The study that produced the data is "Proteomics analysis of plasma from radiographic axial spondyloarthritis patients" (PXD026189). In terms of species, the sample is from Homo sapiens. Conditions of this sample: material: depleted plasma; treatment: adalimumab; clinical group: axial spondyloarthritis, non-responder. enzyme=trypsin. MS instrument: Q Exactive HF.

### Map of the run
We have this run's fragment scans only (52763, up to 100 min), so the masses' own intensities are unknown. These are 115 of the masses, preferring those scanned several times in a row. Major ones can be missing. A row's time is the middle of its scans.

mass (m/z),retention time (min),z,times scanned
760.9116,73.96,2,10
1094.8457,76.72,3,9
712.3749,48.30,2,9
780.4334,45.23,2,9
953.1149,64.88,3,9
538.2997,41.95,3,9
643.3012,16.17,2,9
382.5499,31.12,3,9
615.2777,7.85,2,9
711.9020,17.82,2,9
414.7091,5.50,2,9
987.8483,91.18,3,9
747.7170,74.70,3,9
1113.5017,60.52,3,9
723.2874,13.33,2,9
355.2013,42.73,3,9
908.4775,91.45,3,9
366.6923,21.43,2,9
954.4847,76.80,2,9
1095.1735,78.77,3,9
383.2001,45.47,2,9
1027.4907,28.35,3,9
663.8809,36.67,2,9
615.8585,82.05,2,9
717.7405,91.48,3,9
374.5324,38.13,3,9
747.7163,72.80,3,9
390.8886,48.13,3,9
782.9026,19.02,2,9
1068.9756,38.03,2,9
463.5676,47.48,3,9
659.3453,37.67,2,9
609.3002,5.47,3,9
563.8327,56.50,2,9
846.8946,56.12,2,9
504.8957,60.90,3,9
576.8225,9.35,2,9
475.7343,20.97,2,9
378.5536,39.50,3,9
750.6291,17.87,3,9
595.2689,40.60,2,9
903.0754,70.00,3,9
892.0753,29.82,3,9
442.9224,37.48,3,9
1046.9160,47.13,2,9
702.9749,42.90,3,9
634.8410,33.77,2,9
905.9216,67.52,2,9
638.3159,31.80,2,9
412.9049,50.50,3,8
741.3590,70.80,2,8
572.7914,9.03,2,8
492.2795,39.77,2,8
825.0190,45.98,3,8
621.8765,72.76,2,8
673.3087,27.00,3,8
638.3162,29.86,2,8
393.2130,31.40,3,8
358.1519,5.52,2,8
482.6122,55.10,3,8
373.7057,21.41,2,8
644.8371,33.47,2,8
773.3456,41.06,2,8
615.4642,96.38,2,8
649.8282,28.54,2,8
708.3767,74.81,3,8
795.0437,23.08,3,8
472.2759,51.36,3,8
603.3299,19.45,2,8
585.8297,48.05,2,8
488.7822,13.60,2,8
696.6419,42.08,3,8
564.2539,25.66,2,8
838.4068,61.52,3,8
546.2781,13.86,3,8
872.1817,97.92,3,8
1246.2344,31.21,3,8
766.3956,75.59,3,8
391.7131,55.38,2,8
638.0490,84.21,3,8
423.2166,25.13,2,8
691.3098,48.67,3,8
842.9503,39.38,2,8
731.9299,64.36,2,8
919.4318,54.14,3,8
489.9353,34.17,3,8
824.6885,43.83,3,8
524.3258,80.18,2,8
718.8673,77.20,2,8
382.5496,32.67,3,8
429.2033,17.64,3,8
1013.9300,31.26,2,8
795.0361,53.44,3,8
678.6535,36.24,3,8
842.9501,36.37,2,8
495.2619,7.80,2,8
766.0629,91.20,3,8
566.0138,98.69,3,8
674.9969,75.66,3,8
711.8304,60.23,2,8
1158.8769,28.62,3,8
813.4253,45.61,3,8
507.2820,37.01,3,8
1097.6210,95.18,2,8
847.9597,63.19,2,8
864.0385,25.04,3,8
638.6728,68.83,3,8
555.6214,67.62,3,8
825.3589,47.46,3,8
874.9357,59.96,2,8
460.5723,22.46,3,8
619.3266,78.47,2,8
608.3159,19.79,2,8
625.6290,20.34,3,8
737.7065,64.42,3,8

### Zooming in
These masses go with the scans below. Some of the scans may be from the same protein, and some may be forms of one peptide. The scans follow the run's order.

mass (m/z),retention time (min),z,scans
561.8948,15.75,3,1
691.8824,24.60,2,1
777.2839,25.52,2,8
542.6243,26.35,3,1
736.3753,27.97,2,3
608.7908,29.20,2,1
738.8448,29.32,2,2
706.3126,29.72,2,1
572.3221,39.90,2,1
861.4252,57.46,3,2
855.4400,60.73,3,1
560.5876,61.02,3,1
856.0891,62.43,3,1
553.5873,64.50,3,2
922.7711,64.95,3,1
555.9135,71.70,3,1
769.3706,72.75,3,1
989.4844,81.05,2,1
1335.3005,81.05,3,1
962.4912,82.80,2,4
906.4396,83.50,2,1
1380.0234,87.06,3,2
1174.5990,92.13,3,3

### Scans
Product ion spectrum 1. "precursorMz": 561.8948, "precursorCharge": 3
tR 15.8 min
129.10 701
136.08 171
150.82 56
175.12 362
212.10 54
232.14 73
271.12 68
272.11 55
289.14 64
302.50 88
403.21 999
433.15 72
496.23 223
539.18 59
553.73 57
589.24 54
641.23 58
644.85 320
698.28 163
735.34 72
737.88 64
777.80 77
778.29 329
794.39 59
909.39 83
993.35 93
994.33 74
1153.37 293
Leading candidate: KC(cam)C(cam)EDGMREN(deam)PMR
Probability correct: 0.95
Source protein: Complement C3 (C3, P01024)
Matched peaks: 175.12 y(1) | 403.21 y(3) | 496.23 y(8)^2 | 553.73 y(9)^2 | 698.28 y(11)^2 | 778.29 y(12)^2 | 289.14 b(2) | 641.23 b(10)^2 | 271.12 b(2)-18 | 272.11 b(2)-17

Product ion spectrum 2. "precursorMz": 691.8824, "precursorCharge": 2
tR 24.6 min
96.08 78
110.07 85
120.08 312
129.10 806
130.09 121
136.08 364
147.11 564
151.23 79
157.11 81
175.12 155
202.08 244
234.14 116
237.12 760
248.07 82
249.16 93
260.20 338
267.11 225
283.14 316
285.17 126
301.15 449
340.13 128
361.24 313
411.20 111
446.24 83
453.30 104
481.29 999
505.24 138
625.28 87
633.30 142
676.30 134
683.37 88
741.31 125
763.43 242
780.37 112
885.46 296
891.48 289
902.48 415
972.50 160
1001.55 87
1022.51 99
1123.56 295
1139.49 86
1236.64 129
Leading candidate: RQPVPGQQMTLK
Probability correct: 0.99
Source protein: Complement C3 (C3, P01024)
Matched peaks: 147.11 y(1) | 260.20 y(2) | 361.24 y(3) | 902.48 y(8) | 1001.55 y(9) | 285.17 b(2) | 481.29 b(4) | 763.43 b(7) | 891.48 b(8) | 446.24 b(8)^2 | 1022.51 b(9) | 1123.56 b(10) | 1236.64 b(11) | 129.10 y(1)-18 | 130.09 y(1)-17 | 885.46 y(8)-17 | 683.37 precursor-17^2 | 283.14 internal PGQ | 411.20 internal PGQQ

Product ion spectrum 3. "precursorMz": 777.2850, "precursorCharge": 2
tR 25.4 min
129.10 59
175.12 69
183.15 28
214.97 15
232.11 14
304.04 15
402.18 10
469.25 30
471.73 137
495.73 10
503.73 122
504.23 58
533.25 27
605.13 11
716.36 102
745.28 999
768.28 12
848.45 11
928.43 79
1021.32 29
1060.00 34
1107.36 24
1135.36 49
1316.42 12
Leading candidate: C(pyrocam)C(cam)EDGMRENPM(ox)R
Probability correct: 0.85
Source protein: Complement C3 (C3, P01024)
Matched peaks: 175.12 y(1) | 533.25 y(4) | 503.73 y(8)^2 | 304.04 b(2) | 605.13 b(5) | 1021.32 b(8) | 1135.36 b(9) | 402.18 y(3)-17 | 469.25 y(4)-64 | 471.73 y(8)-64^2 | 1107.36 a(9) | 745.28 precursor-64^2 | 768.28 precursor-18^2

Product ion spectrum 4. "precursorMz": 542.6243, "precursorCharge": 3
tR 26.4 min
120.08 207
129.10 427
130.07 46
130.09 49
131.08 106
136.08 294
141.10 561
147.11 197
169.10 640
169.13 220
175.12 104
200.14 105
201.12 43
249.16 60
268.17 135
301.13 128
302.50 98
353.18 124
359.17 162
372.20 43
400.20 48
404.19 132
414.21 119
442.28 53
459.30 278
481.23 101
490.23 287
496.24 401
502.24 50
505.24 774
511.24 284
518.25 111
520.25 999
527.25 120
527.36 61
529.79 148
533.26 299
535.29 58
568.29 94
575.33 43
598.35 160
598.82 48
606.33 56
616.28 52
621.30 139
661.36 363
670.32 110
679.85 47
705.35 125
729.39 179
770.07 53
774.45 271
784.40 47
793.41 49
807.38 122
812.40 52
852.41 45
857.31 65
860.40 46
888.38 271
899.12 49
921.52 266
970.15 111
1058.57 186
Leading candidate: (+26)-AAVYHHFISDGVRK
Probability correct: 0.85
Source protein: Complement C3 (C3, P01024)
Matched peaks: 147.11 y(1) | 459.30 y(4) | 661.36 y(6) | 774.45 y(7) | 921.52 y(8) | 1058.57 y(9) | 529.79 y(9)^2 | 679.85 y(11)^2 | 729.39 y(12)^2 | 169.10 b(2) | 268.17 b(3) | 568.29 b(5) | 705.35 b(6) | 353.18 b(6)^2 | 852.41 b(7) | 129.10 y(1)-18 | 130.09 y(1)-17 | 442.28 y(4)-17 | 141.10 a(2) | 400.20 internal VYH | 120.08 imm(F) | 136.08 imm(Y)

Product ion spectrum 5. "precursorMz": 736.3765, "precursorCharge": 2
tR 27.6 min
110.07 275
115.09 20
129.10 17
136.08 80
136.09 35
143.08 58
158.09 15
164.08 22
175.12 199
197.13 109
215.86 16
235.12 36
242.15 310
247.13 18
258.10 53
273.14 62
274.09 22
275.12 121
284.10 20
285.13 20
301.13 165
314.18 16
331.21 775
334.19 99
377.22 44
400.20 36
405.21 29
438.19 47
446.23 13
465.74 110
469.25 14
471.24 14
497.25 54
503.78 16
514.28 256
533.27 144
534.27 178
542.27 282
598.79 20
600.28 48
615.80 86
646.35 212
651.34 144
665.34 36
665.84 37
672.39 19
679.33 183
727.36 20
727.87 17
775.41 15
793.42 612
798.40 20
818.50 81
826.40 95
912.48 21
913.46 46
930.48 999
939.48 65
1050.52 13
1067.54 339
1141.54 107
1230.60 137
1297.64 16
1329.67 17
Leading candidate: AAVYHHFISDGVR
Probability correct: 0.99
Source protein: Complement C3 (C3, P01024)
Matched peaks: 175.12 y(1) | 331.21 y(3) | 446.23 y(4) | 533.27 y(5) | 646.35 y(6) | 793.42 y(7) | 930.48 y(8) | 465.74 y(8)^2 | 1067.54 y(9) | 534.27 y(9)^2 | 1230.60 y(10) | 615.80 y(10)^2 | 1329.67 y(11) | 665.34 y(11)^2 | 143.08 b(2) | 242.15 b(3) | 405.21 b(4) | 542.27 b(5) | 679.33 b(6) | 826.40 b(7) | 939.48 b(8) | 1141.54 b(10) | 1297.64 b(12) | 158.09 y(1)-17 | 314.18 y(3)-17 | 775.41 y(7)-18 | 913.46 y(8)-17 | 115.09 a(2) | 377.22 a(4) | 514.28 a(5) | 651.34 a(6) | 798.40 a(7) | 727.36 precursor-18^2 | 247.13 internal HH-28 | 273.14 internal YH-28 | 275.12 internal HH | 285.13 internal HF | 301.13 internal YH | 400.20 internal VYH | 438.19 internal YHH | 110.07 imm(H) | 136.08 imm(Y) | 665.84 y(11)^2 iso1

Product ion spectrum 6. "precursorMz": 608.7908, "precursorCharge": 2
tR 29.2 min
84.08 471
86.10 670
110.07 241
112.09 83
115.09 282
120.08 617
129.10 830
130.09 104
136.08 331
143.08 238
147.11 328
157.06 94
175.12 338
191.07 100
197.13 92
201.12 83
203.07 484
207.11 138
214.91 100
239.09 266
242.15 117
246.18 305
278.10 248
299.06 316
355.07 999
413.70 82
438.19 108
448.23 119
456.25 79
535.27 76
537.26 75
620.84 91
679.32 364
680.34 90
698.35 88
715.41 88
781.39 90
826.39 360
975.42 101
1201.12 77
Compared with scan 5, the neutral mass is about 255.17 Da lighter. The peaks in common include that scan's b(2), b(3), b(6) and b(7). Shifted by that mass: scan 5's y(4) to 191.07 (y(2) here), y(5) to 278.10 (y(3) here), y(10) to 975.42 (y(8) here).
Leading candidate: AAVYHHFISDG
Probability correct: 0.99
Source protein: Complement C3 (C3, P01024)
Matched peaks: 191.07 y(2) | 278.10 y(3) | 975.42 y(8) | 143.08 b(2) | 242.15 b(3) | 679.32 b(6) | 826.39 b(7) | 413.70 b(7)^2 | 115.09 a(2) | 438.19 internal YHH | 535.27 internal HHFI | 86.10 imm(L/I) | 110.07 imm(H) | 120.08 imm(F) | 136.08 imm(Y)

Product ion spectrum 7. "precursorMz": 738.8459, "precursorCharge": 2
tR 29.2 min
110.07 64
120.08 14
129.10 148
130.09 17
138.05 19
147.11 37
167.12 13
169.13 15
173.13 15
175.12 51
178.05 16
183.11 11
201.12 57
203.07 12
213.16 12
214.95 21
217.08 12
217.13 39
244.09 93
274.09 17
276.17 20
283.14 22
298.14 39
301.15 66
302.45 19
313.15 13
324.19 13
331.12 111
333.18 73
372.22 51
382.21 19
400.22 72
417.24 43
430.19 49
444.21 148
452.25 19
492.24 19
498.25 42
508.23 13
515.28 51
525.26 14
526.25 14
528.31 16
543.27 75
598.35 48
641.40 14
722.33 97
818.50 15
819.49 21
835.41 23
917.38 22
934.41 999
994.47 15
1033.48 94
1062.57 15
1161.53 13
Leading candidate: LSDQVPDTESETR
Probability correct: 0.99
Source protein: Complement C3 (C3, P01024)
Matched peaks: 175.12 y(1) | 276.17 y(2) | 492.24 y(4) | 722.33 y(6) | 934.41 y(8) | 1033.48 y(9) | 1161.53 y(10) | 201.12 b(2) | 444.21 b(4) | 543.27 b(5) | 917.38 y(8)-17 | 508.23 y(9)-18^2 | 183.11 b(2)-18 | 298.14 b(3)-18 | 525.26 b(5)-18 | 526.25 b(5)-17 | 173.13 a(2) | 515.28 a(5) | 203.07 internal SD | 217.08 internal DT | 244.09 internal DQ | 331.12 internal SDQ | 430.19 internal SDQV

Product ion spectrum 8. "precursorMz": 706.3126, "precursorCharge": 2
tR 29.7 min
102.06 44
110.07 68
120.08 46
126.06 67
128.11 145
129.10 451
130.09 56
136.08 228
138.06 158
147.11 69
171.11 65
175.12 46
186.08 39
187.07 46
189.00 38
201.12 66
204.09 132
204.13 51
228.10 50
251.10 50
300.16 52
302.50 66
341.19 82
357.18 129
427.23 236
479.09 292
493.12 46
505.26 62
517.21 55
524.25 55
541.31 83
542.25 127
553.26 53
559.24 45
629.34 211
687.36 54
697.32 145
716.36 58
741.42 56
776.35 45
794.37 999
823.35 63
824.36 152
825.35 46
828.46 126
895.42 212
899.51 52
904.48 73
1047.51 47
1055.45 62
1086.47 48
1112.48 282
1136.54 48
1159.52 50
Leading candidate: ADIGC(cam)TPGSGKDYA
Probability correct: 0.99
Source protein: Complement C3 (C3, P01024)
Matched peaks: 553.26 y(5) | 697.32 y(7) | 794.37 y(8) | 895.42 y(9) | 1055.45 y(10) | 1112.48 y(11) | 187.07 b(2) | 300.16 b(3) | 357.18 b(4) | 517.21 b(5) | 1159.52 b(12) | 776.35 y(8)-18 | 427.23 internal PGSGK | 542.25 internal PGSGKD | 136.08 imm(Y)

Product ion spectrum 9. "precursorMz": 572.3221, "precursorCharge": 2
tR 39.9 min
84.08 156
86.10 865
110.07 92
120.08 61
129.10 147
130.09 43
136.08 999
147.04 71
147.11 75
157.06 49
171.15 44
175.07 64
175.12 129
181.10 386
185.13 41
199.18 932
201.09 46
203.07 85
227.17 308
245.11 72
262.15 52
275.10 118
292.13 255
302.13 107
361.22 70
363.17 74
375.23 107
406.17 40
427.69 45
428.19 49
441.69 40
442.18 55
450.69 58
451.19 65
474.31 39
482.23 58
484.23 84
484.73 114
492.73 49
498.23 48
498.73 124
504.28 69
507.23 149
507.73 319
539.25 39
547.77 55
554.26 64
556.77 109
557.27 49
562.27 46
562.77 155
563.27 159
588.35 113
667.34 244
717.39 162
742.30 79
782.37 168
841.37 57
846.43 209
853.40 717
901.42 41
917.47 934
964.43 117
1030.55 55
Leading candidate: IIAEENIVSR
Probability correct: 0.99
Source protein: Complement C3 (C3, P01024)
Matched peaks: 175.12 y(1) | 262.15 y(2) | 361.22 y(3) | 474.31 y(4) | 588.35 y(5) | 717.39 y(6) | 846.43 y(7) | 917.47 y(8) | 1030.55 y(9) | 227.17 b(2) | 199.18 a(2) | 86.10 imm(L/I)

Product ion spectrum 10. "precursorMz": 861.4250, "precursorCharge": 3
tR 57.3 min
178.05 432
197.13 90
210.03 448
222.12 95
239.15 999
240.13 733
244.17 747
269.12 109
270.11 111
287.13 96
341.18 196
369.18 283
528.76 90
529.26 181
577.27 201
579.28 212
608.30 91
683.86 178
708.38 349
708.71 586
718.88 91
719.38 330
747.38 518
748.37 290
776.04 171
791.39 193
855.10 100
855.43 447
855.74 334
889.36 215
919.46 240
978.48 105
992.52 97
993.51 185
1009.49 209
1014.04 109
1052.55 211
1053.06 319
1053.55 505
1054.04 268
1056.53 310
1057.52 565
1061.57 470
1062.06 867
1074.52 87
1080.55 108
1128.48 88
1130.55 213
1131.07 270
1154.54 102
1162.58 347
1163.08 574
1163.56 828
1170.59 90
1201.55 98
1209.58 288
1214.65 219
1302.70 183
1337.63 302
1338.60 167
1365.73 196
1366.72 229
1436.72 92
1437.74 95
Leading candidate: QKPDGVFQ(deam)EDAPVIHQ(deam)EM(ox)IGGLR
Probability correct: 0.40
Not ruled out: Q(deam)KPDGVFQEDAPVIHQ(deam)EM(ox)IGGLR (0.10)
Source protein: Complement C3 (C3, P01024), if the peptide is right
Matched peaks (first sequence): 1057.52 y(9) | 529.26 y(9)^2 | 1170.59 y(10) | 1366.72 y(12) | 683.86 y(12)^2 | 1437.74 y(13) | 719.38 y(13)^2 | 1163.56 y(21)^2 | 776.04 y(21)^3 | 993.51 y(9)-64 | 1154.54 y(21)-18^2 | 239.15 b(2)-18 | 240.13 b(2)-17 | 608.30 b(6)-17 | 1128.48 b(10)-17 | 855.43 precursor-18^3 | 855.74 precursor-17^3 | 270.11 internal PDG | 341.18 internal KPD | 369.18 internal PDGV

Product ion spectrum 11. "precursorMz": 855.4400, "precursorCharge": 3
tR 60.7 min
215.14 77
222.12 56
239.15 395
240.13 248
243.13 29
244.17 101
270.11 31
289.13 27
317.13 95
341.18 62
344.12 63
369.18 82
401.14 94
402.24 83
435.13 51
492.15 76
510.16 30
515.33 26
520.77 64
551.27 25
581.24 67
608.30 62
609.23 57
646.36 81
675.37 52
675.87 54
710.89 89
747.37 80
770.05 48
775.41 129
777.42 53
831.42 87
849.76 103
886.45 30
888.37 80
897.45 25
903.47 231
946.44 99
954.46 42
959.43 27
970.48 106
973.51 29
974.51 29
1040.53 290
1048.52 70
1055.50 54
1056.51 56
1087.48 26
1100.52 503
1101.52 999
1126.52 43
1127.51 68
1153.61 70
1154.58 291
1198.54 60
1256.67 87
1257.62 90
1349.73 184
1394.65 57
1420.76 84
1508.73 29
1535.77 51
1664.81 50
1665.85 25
Leading candidate: QKPDGVFQEDAPVIHQEMIGGLR
Probability correct: 0.99
Source protein: Complement C3 (C3, P01024)
Matched peaks: 402.24 y(4) | 515.33 y(5) | 646.36 y(6) | 775.41 y(7) | 903.47 y(8) | 1040.53 y(9) | 520.77 y(9)^2 | 1153.61 y(10) | 1349.73 y(12) | 675.37 y(12)^2 | 1420.76 y(13) | 710.89 y(13)^2 | 1535.77 y(14) | 970.48 y(17)^2 | 1048.52 y(19)^2 | 1154.58 y(21)^2 | 770.05 y(21)^3 | 831.42 b(15)^2 | 886.45 y(8)-17 | 239.15 b(2)-18 | 240.13 b(2)-17 | 608.30 b(6)-17 | 1126.52 b(10)-18 | 1127.51 b(10)-17 | 1198.54 b(11)-17 | 1394.65 b(13)-17 | 1101.52 b(20)-18^2 | 849.76 precursor-17^3 | 270.11 internal PDG | 341.18 internal KPD | 369.18 internal PDGV | 675.87 y(12)^2 iso1

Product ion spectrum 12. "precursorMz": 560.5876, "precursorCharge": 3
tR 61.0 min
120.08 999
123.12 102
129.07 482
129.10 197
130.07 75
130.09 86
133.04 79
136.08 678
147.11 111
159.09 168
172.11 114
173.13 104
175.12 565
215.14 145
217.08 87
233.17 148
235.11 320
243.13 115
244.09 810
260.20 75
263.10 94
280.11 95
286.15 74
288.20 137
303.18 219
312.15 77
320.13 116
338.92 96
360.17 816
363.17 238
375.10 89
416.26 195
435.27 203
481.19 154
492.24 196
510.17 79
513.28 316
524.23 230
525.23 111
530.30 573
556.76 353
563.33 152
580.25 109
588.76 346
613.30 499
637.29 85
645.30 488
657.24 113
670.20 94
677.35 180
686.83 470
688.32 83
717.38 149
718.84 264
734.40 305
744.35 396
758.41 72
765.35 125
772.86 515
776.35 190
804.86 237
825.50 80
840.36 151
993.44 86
Leading candidate: AGDFLEANYM(ox)NLQR plus a sodium ion in place of a proton (+21.982 Da), site not determined
Probability correct: 0.90
Source protein: Complement C3 (C3, P01024)
Matched peaks: 175.12 y(1) | 303.18 y(2) | 416.26 y(3) | 530.30 y(4) | 677.35 y(5) | 588.76 y(9)^2 | 645.30 y(10)^2 | 718.84 y(11)^2 | 776.35 y(12)^2 | 804.86 y(13)^2 | 129.07 b(2) | 244.09 b(3) | 286.15 y(2)-17 | 513.28 y(4)-17 | 556.76 y(9)-64^2 | 580.25 y(9)-17^2 | 613.30 y(10)-64^2 | 686.83 y(11)-64^2 | 744.35 y(12)-64^2 | 772.86 y(13)-64^2 | 235.11 internal DF-28 | 263.10 internal DF | 120.08 imm(F) | 136.08 imm(Y)

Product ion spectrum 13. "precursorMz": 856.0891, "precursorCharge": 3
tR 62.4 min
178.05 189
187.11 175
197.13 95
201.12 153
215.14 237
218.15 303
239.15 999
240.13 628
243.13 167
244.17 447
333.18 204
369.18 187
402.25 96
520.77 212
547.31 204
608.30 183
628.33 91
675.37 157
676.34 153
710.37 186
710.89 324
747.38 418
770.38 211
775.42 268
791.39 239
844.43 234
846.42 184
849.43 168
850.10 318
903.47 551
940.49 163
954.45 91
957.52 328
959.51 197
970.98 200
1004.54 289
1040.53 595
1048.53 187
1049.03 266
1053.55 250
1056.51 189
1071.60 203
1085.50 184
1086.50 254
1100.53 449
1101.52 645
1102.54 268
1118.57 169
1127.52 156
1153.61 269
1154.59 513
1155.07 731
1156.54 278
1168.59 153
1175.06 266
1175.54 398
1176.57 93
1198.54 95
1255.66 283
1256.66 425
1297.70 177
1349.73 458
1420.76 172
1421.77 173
Leading candidate: QKPDGVFQ(deam)EDAPVIHQEMIGGLR as its M+1 isotope
Probability correct: 0.55
Not ruled out: Q(deam)KPDGVFQ(deam)EDAPVIHQEMIGGLR (0.35)
Source protein: Complement C3 (C3, P01024)
Matched peaks (first sequence): 402.25 y(4) | 775.42 y(7) | 903.47 y(8) | 1040.53 y(9) | 520.77 y(9)^2 | 1153.61 y(10) | 1349.73 y(12) | 675.37 y(12)^2 | 1420.76 y(13) | 710.89 y(13)^2 | 970.98 y(17)^2 | 1049.03 y(19)^2 | 1155.07 y(21)^2 | 770.38 y(21)^3 | 239.15 b(2)-18 | 240.13 b(2)-17 | 608.30 b(6)-17 | 1127.52 b(10)-18 | 1198.54 b(11)-18 | 1102.54 b(20)-17^2 | 850.10 precursor-17^3 | 369.18 internal PDGV | 1421.77 y(13) iso1

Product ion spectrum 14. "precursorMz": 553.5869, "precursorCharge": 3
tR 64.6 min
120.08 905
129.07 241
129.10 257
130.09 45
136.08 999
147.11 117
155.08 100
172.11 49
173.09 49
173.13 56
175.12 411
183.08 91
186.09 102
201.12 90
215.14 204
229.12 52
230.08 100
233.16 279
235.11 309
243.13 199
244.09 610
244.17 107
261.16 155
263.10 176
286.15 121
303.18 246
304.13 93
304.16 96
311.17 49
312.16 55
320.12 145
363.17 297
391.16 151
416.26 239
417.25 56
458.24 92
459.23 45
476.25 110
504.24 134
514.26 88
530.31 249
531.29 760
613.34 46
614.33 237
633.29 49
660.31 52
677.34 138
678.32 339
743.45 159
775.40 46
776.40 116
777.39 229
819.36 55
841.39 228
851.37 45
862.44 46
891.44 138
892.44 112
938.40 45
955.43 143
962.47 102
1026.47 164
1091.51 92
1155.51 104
Compared with scan 12, the neutral mass is about 21.00 Da lighter. Shared peaks include that scan's b(2), b(3), y(1), y(2) and y(3).
Leading candidate: AGDFLEANYM(ox)N(deam)LQR
Probability correct: 0.75
Not ruled out: AGDFLEANYM(ox)NLQ(deam)R (0.20)
Source protein: Complement C3 (C3, P01024)
Matched peaks (first sequence): 175.12 y(1) | 303.18 y(2) | 416.26 y(3) | 531.29 y(4) | 678.32 y(5) | 841.39 y(6) | 955.43 y(7) | 1026.47 y(8) | 1155.51 y(9) | 129.07 b(2) | 244.09 b(3) | 391.16 b(4) | 504.24 b(5) | 633.29 b(6) | 286.15 y(2)-17 | 514.26 y(4)-17 | 614.33 y(5)-64 | 777.39 y(6)-64 | 938.40 y(7)-17 | 962.47 y(8)-64 | 1091.51 y(9)-64 | 363.17 a(4) | 476.25 a(5) | 186.09 internal AN | 201.12 internal N(deam)L-28 | 215.14 internal LE-28 | 229.12 internal N(deam)L | 233.16 internal FL-28 | 235.11 internal DF-28 | 243.13 internal LE | 261.16 internal FL | 263.10 internal DF | 320.12 internal GDF | 120.08 imm(F) | 136.08 imm(Y)

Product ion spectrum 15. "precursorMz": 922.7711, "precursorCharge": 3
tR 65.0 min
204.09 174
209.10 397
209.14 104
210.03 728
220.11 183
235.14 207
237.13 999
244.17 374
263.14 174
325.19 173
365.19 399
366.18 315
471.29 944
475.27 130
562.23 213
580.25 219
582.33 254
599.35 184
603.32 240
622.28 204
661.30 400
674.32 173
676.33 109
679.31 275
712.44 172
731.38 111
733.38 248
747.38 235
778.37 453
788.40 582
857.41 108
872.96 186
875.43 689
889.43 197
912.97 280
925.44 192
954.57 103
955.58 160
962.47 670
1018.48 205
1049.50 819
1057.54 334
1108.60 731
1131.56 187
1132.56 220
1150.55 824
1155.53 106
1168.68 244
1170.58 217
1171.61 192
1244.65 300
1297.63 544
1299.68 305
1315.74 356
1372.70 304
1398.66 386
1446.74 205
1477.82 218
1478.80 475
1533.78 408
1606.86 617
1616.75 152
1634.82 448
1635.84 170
Leading candidate: SGKDYAGVFSDAGLTFTSSSGQQTAQR
Probability correct: 0.99
Source protein: Complement C3 (C3, P01024)
Matched peaks: 603.32 y(5) | 731.38 y(6) | 788.40 y(7) | 875.43 y(8) | 962.47 y(9) | 1049.50 y(10) | 1150.55 y(11) | 1297.63 y(12) | 1398.66 y(13) | 622.28 b(6) | 679.31 b(7) | 778.37 b(8) | 925.44 b(9) | 1616.75 b(16) | 747.38 y(14)-18^2 | 661.30 b(7)-18

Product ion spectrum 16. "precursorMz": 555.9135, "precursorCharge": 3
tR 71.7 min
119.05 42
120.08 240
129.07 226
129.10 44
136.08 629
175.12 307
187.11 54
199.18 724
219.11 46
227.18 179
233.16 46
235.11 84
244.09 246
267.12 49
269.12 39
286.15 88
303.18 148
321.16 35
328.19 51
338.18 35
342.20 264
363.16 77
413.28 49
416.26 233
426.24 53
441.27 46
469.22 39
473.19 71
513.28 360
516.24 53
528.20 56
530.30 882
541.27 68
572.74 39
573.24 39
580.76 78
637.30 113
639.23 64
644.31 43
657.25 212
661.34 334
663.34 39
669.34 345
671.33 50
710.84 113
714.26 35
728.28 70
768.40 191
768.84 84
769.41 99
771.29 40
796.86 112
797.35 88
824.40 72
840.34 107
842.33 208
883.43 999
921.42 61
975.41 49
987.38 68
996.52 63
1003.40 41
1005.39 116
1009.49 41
Relative to scan 12, the neutral mass is about 14.02 Da lighter. Recurring here: scan 12's b(2), b(3), y(1), y(2), y(3) and y(4).
Leading candidate: AGDFLEANYMNLQR, carrying an aluminium ion in place of three protons (+23.958 Da) at an undetermined site
Probability correct: 0.90
Source protein: Complement C3 (C3, P01024)
Matched peaks: 175.12 y(1) | 303.18 y(2) | 416.26 y(3) | 530.30 y(4) | 661.34 y(5) | 824.40 y(6) | 1009.49 y(8) | 129.07 b(2) | 244.09 b(3) | 657.25 b(6) | 728.28 b(7) | 842.33 b(8) | 1005.39 b(9) | 286.15 y(2)-17 | 513.28 y(4)-17 | 644.31 y(5)-17 | 921.42 y(7)-17 | 572.74 y(9)-18^2 | 573.24 y(9)-17^2 | 639.23 b(6)-18 | 987.38 b(9)-18 | 120.08 imm(F) | 136.08 imm(Y)

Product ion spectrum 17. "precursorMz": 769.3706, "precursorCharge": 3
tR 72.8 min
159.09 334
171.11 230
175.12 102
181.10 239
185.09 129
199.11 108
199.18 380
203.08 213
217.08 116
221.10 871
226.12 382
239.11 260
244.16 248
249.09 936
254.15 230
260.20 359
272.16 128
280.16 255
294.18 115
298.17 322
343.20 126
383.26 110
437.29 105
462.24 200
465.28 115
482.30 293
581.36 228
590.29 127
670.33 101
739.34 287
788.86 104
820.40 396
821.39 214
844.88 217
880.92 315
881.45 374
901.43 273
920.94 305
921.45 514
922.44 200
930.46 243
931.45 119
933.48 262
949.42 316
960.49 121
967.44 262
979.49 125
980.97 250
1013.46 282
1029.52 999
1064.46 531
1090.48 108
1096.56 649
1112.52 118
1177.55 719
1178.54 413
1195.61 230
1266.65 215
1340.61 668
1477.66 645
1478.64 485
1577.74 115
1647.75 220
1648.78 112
Leading candidate: M(ox)TPTVIAVHYLDETEQWEK
Probability correct: 0.99
Source protein: Complement C3 (C3, P01024)
Matched peaks: 462.24 y(3) | 590.29 y(4) | 820.40 y(6) | 949.42 y(7) | 1064.46 y(8) | 1177.55 y(9) | 1340.61 y(10) | 1477.66 y(11) | 739.34 y(11)^2 | 788.86 y(12)^2 | 1647.75 y(13) | 880.92 y(14)^2 | 930.46 y(15)^2 | 980.97 y(16)^2 | 1029.52 y(17)^2 | 249.09 b(2) | 921.45 y(15)-18^2 | 185.09 b(2)-64 | 670.33 b(12)-18^2 | 221.10 a(2) | 171.11 internal AV | 181.10 internal TP-18 | 199.11 internal TP | 280.16 internal PTV-18 | 298.17 internal PTV | 383.26 internal VIAV | 482.30 internal PTVIA | 581.36 internal PTVIAV | 159.09 imm(W)

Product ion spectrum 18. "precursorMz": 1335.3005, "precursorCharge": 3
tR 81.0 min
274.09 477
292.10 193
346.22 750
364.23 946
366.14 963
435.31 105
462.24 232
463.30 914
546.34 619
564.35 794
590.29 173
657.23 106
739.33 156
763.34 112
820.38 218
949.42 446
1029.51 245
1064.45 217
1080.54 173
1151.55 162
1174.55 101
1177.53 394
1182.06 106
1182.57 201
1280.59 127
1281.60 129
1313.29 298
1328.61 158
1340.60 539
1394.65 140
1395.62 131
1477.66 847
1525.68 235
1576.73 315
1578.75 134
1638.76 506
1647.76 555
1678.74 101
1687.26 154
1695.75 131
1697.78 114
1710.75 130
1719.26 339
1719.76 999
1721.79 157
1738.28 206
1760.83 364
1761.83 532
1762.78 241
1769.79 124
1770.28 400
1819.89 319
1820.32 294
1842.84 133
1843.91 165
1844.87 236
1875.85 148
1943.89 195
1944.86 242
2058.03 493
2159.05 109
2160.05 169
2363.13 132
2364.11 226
Leading candidate: no confident match

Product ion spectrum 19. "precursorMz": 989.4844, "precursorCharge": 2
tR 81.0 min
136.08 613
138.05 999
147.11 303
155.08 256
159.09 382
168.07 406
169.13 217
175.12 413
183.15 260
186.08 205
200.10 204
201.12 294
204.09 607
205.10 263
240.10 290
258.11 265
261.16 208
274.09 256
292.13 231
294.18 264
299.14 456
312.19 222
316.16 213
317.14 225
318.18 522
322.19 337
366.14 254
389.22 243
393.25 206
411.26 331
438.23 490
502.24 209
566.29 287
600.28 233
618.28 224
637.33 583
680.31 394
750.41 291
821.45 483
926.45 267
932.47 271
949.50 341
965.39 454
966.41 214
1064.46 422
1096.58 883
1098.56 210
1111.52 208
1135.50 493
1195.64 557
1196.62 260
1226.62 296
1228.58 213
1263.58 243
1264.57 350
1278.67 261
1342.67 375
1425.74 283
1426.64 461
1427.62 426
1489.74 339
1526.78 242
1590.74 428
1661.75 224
Leading candidate: STQATFM(ox)VFQALAQYQK
Probability correct: 0.99
Source protein: Complement C3 (C3, P01024)
Matched peaks: 147.11 y(1) | 438.23 y(3) | 566.29 y(4) | 637.33 y(5) | 750.41 y(6) | 821.45 y(7) | 949.50 y(8) | 1096.58 y(9) | 1195.64 y(10) | 1342.67 y(11) | 1489.74 y(12) | 317.14 b(3) | 1228.58 b(11) | 932.47 y(8)-17 | 1278.67 y(11)-64 | 1425.74 y(12)-64 | 299.14 b(3)-18 | 618.28 b(6)-18 | 136.08 imm(Y)

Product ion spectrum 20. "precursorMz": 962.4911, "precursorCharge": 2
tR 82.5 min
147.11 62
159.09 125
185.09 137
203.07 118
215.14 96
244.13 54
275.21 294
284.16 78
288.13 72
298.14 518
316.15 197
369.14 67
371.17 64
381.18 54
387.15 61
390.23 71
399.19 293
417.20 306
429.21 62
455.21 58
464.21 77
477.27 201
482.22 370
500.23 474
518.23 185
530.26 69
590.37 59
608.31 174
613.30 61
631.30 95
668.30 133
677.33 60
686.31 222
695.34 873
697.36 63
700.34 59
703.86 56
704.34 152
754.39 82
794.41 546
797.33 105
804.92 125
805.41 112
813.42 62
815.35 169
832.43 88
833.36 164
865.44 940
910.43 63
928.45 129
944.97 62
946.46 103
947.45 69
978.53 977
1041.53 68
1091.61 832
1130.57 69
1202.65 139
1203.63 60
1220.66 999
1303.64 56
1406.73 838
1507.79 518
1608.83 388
Leading candidate: DSITTWEILAVSMSDKK
Probability correct: 0.99
Source protein: Complement C3 (C3, P01024)
Matched peaks: 147.11 y(1) | 275.21 y(2) | 390.23 y(3) | 477.27 y(4) | 608.31 y(5) | 695.34 y(6) | 794.41 y(7) | 865.44 y(8) | 978.53 y(9) | 1091.61 y(10) | 1220.66 y(11) | 1406.73 y(12) | 703.86 y(12)^2 | 1507.79 y(13) | 754.39 y(13)^2 | 1608.83 y(14) | 804.92 y(14)^2 | 203.07 b(2) | 316.15 b(3) | 417.20 b(4) | 833.36 b(7) | 946.46 b(8) | 1130.57 b(10) | 677.33 y(6)-18 | 1202.65 y(11)-18 | 1203.63 y(11)-17 | 298.14 b(3)-18 | 399.19 b(4)-18 | 500.23 b(5)-18 | 686.31 b(6)-18 | 815.35 b(7)-18 | 928.45 b(8)-18 | 1041.53 b(9)-18 | 215.14 internal IT | 244.13 internal DK | 288.13 internal TW | 429.21 internal WEI | 530.26 internal TWEI | 159.09 imm(W)

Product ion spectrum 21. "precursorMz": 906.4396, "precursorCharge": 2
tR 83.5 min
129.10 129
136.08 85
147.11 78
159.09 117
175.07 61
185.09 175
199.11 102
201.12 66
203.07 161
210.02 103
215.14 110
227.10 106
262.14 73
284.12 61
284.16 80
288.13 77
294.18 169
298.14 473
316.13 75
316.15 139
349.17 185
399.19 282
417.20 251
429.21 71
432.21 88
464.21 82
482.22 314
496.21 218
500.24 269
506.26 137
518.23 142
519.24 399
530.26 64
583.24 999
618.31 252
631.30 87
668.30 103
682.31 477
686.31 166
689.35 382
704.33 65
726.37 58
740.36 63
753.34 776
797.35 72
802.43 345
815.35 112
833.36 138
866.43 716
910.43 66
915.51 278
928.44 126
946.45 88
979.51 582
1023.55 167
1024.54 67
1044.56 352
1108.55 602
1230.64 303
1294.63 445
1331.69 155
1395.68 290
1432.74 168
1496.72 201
Compared with scan 20, the neutral mass is about 112.10 Da lighter. The peaks in common include scan 20's b(2), b(3), b(4), b(7), b(8) and y(1). Shifted by that mass: that scan's y(5) to 496.21 (y(4) here), y(6) to 583.24 (y(5) here), y(7) to 682.31 (y(6) here), y(8) to 753.34 (y(7) here), y(9) to 866.43 (y(8) here).
Leading candidate: DSITTWEILAVSM(ox)SDK
Probability correct: 0.99
Source protein: Complement C3 (C3, P01024)
Matched peaks: 147.11 y(1) | 262.14 y(2) | 349.17 y(3) | 496.21 y(4) | 583.24 y(5) | 682.31 y(6) | 753.34 y(7) | 866.43 y(8) | 979.51 y(9) | 1108.55 y(10) | 1294.63 y(11) | 1395.68 y(12) | 1496.72 y(13) | 203.07 b(2) | 316.15 b(3) | 417.20 b(4) | 704.33 b(6) | 833.36 b(7) | 946.45 b(8) | 129.10 y(1)-18 | 432.21 y(4)-64 | 519.24 y(5)-64 | 618.31 y(6)-64 | 689.35 y(7)-64 | 802.43 y(8)-64 | 915.51 y(9)-64 | 1044.56 y(10)-64 | 1230.64 y(11)-64 | 1331.69 y(12)-64 | 1432.74 y(13)-64 | 740.36 y(13)-17^2 | 298.14 b(3)-18 | 399.19 b(4)-18 | 500.24 b(5)-18 | 686.31 b(6)-18 | 928.44 b(8)-18 | 175.07 a(2) | 201.12 internal SI | 215.14 internal IT | 288.13 internal TW | 316.13 internal WE | 429.21 internal WEI | 518.23 internal TTWE | 530.26 internal TWEI | 159.09 imm(W)

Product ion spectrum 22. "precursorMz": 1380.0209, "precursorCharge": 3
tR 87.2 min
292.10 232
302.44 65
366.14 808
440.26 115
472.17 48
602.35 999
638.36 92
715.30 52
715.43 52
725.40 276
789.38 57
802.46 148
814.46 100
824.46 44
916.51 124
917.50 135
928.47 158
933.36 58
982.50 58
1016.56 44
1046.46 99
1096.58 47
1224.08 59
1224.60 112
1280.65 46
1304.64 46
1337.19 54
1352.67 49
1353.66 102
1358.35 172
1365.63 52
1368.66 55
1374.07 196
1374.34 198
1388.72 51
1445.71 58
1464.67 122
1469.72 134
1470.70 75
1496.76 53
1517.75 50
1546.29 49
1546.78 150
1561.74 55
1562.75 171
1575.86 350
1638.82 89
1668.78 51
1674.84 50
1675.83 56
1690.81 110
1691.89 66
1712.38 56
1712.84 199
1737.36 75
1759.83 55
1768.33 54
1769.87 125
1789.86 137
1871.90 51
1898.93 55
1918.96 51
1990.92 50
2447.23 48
Leading candidate: NNNEKDM(ox)ALTAFVLISLQ(deam)EAKDIC(cam)EEQVNSLPGSITK as its M+1 isotope
Probability correct: 0.45
Not ruled out: NNNEKDM(ox)ALTAFVLISLQ(deam)EAKDIC(cam)EEQVN(deam)SLPGSITK (0.30); NNNEKDM(ox)ALTAFVLISLQEAKDIC(cam)EEQVN(deam)SLPGSITK as its M+1 isotope (0.05)
Source protein: Complement C3 (C3, P01024)
Matched peaks (first sequence): 602.35 y(6) | 715.43 y(7) | 802.46 y(8) | 916.51 y(9) | 1561.74 y(14) | 1674.84 y(15) | 1789.86 y(16) | 2447.23 y(22) | 1224.08 y(22)^2 | 1280.65 y(23)^2 | 1337.19 y(24)^2 | 1546.29 y(28)^2 | 472.17 b(4) | 715.30 b(6) | 933.36 b(8) | 1046.46 b(9) | 1365.63 b(12) | 1464.67 b(13) | 789.38 b(14)^2 | 1690.81 b(15) | 1368.66 b(24)^2 | 1768.33 b(31)^2 | 1759.83 b(31)-17^2 | 1358.35 precursor-64^3 | 917.50 y(9) iso1 | 1546.78 y(28)^2 iso1 | 1562.75 y(14) iso1 | 1675.83 y(15) iso1

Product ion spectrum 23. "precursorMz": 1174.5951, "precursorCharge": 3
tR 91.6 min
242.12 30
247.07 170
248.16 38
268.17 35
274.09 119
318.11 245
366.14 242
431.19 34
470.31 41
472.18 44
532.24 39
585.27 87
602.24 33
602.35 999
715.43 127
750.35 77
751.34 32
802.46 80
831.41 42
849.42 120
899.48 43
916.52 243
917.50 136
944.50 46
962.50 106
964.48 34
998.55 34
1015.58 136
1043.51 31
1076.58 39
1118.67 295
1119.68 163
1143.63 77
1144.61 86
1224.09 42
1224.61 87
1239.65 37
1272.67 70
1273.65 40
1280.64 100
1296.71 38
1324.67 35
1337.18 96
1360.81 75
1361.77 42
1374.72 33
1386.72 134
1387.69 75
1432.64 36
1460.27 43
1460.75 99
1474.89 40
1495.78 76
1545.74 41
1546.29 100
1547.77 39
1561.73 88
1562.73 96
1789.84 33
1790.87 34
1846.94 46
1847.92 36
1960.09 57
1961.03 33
Leading candidate: DMALTAFVLISLQ(deam)EAKDIC(cam)EEQVNSLPGSITK
Probability correct: 0.80
Not ruled out: DMALTAFVLISLQEAKDIC(cam)EEQ(deam)VNSLPGSITK (0.10)
Source protein: Complement C3 (C3, P01024)
Matched peaks (first sequence): 248.16 y(2) | 602.35 y(6) | 715.43 y(7) | 802.46 y(8) | 916.52 y(9) | 1015.58 y(10) | 1143.63 y(11) | 1272.67 y(12) | 1561.73 y(14) | 1789.84 y(16) | 1224.09 y(22)^2 | 1280.64 y(23)^2 | 1337.18 y(24)^2 | 1386.72 y(25)^2 | 1460.27 y(26)^2 | 1495.78 y(27)^2 | 1546.29 y(28)^2 | 247.07 b(2) | 318.11 b(3) | 431.19 b(4) | 532.24 b(5) | 750.35 b(7) | 849.42 b(8) | 962.50 b(9) | 1847.92 b(17) | 1961.03 b(18) | 1460.75 b(26)^2 | 899.48 y(9)-17 | 998.55 y(10)-17 | 585.27 b(6)-18 | 831.41 b(8)-18 | 944.50 b(9)-18 | 1144.61 b(11)-18 | 242.12 internal PGS | 268.17 internal LPG | 1562.73 y(14) iso1

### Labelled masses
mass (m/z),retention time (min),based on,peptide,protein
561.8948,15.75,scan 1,KC(cam)C(cam)EDGMREN(deam)PMR,C3
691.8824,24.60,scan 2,RQPVPGQQMTLK,C3
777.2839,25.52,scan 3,C(pyrocam)C(cam)EDGMRENPM(ox)R,C3
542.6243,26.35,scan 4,(+26)-AAVYHHFISDGVRK,C3
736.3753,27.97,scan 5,AAVYHHFISDGVR,C3
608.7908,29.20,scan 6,AAVYHHFISDG,C3
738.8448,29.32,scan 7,LSDQVPDTESETR,C3
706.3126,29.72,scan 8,ADIGC(cam)TPGSGKDYA,C3
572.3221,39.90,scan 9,IIAEENIVSR,C3
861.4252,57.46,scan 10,QKPDGVFQ(deam)EDAPVIHQ(deam)EM(ox)IGGLR (only a guess),"C3, if the peptide is right"
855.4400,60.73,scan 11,QKPDGVFQEDAPVIHQEMIGGLR,C3
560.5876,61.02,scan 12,"AGDFLEANYM(ox)NLQR, carrying a sodium ion in place of a proton (+21.982 Da) at an undetermined site",C3
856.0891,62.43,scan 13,QKPDGVFQ(deam)EDAPVIHQEMIGGLR as its M+1 isotope (uncertain),C3
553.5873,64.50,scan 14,AGDFLEANYM(ox)N(deam)LQR (site uncertain),C3
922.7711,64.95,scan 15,SGKDYAGVFSDAGLTFTSSSGQQTAQR,C3
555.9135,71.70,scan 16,AGDFLEANYMNLQR with an aluminium ion in place of three protons (+23.958 Da); the site is not settled,C3
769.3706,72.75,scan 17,M(ox)TPTVIAVHYLDETEQWEK,C3
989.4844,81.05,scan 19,STQATFM(ox)VFQALAQYQK,C3
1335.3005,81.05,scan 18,unknown,-
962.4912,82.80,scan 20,DSITTWEILAVSMSDKK,C3
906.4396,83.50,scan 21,DSITTWEILAVSM(ox)SDK,C3
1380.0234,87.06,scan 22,NNNEKDM(ox)ALTAFVLISLQ(deam)EAKDIC(cam)EEQVNSLPGSITK as its M+1 isotope (uncertain),C3
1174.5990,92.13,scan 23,DMALTAFVLISLQ(deam)EAKDIC(cam)EEQVNSLPGSITK (site uncertain),C3

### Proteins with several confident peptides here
- Scans 1, 2, 3, 4, 5, 6, 7, 8, 9, 11, 12, 13, 14, 15, 16, 17, 19, 20, 21, 22 and 23: 18 peptides of Complement C3 (C3, P01024). These scans cover residues 573-584, 623-657, 692-704, 755-764, 797-813, 914-927, 967-979, 1018-1036, 1112-1185 and 1268-1284 of its 1663 residues. Scan 10 may belong here too.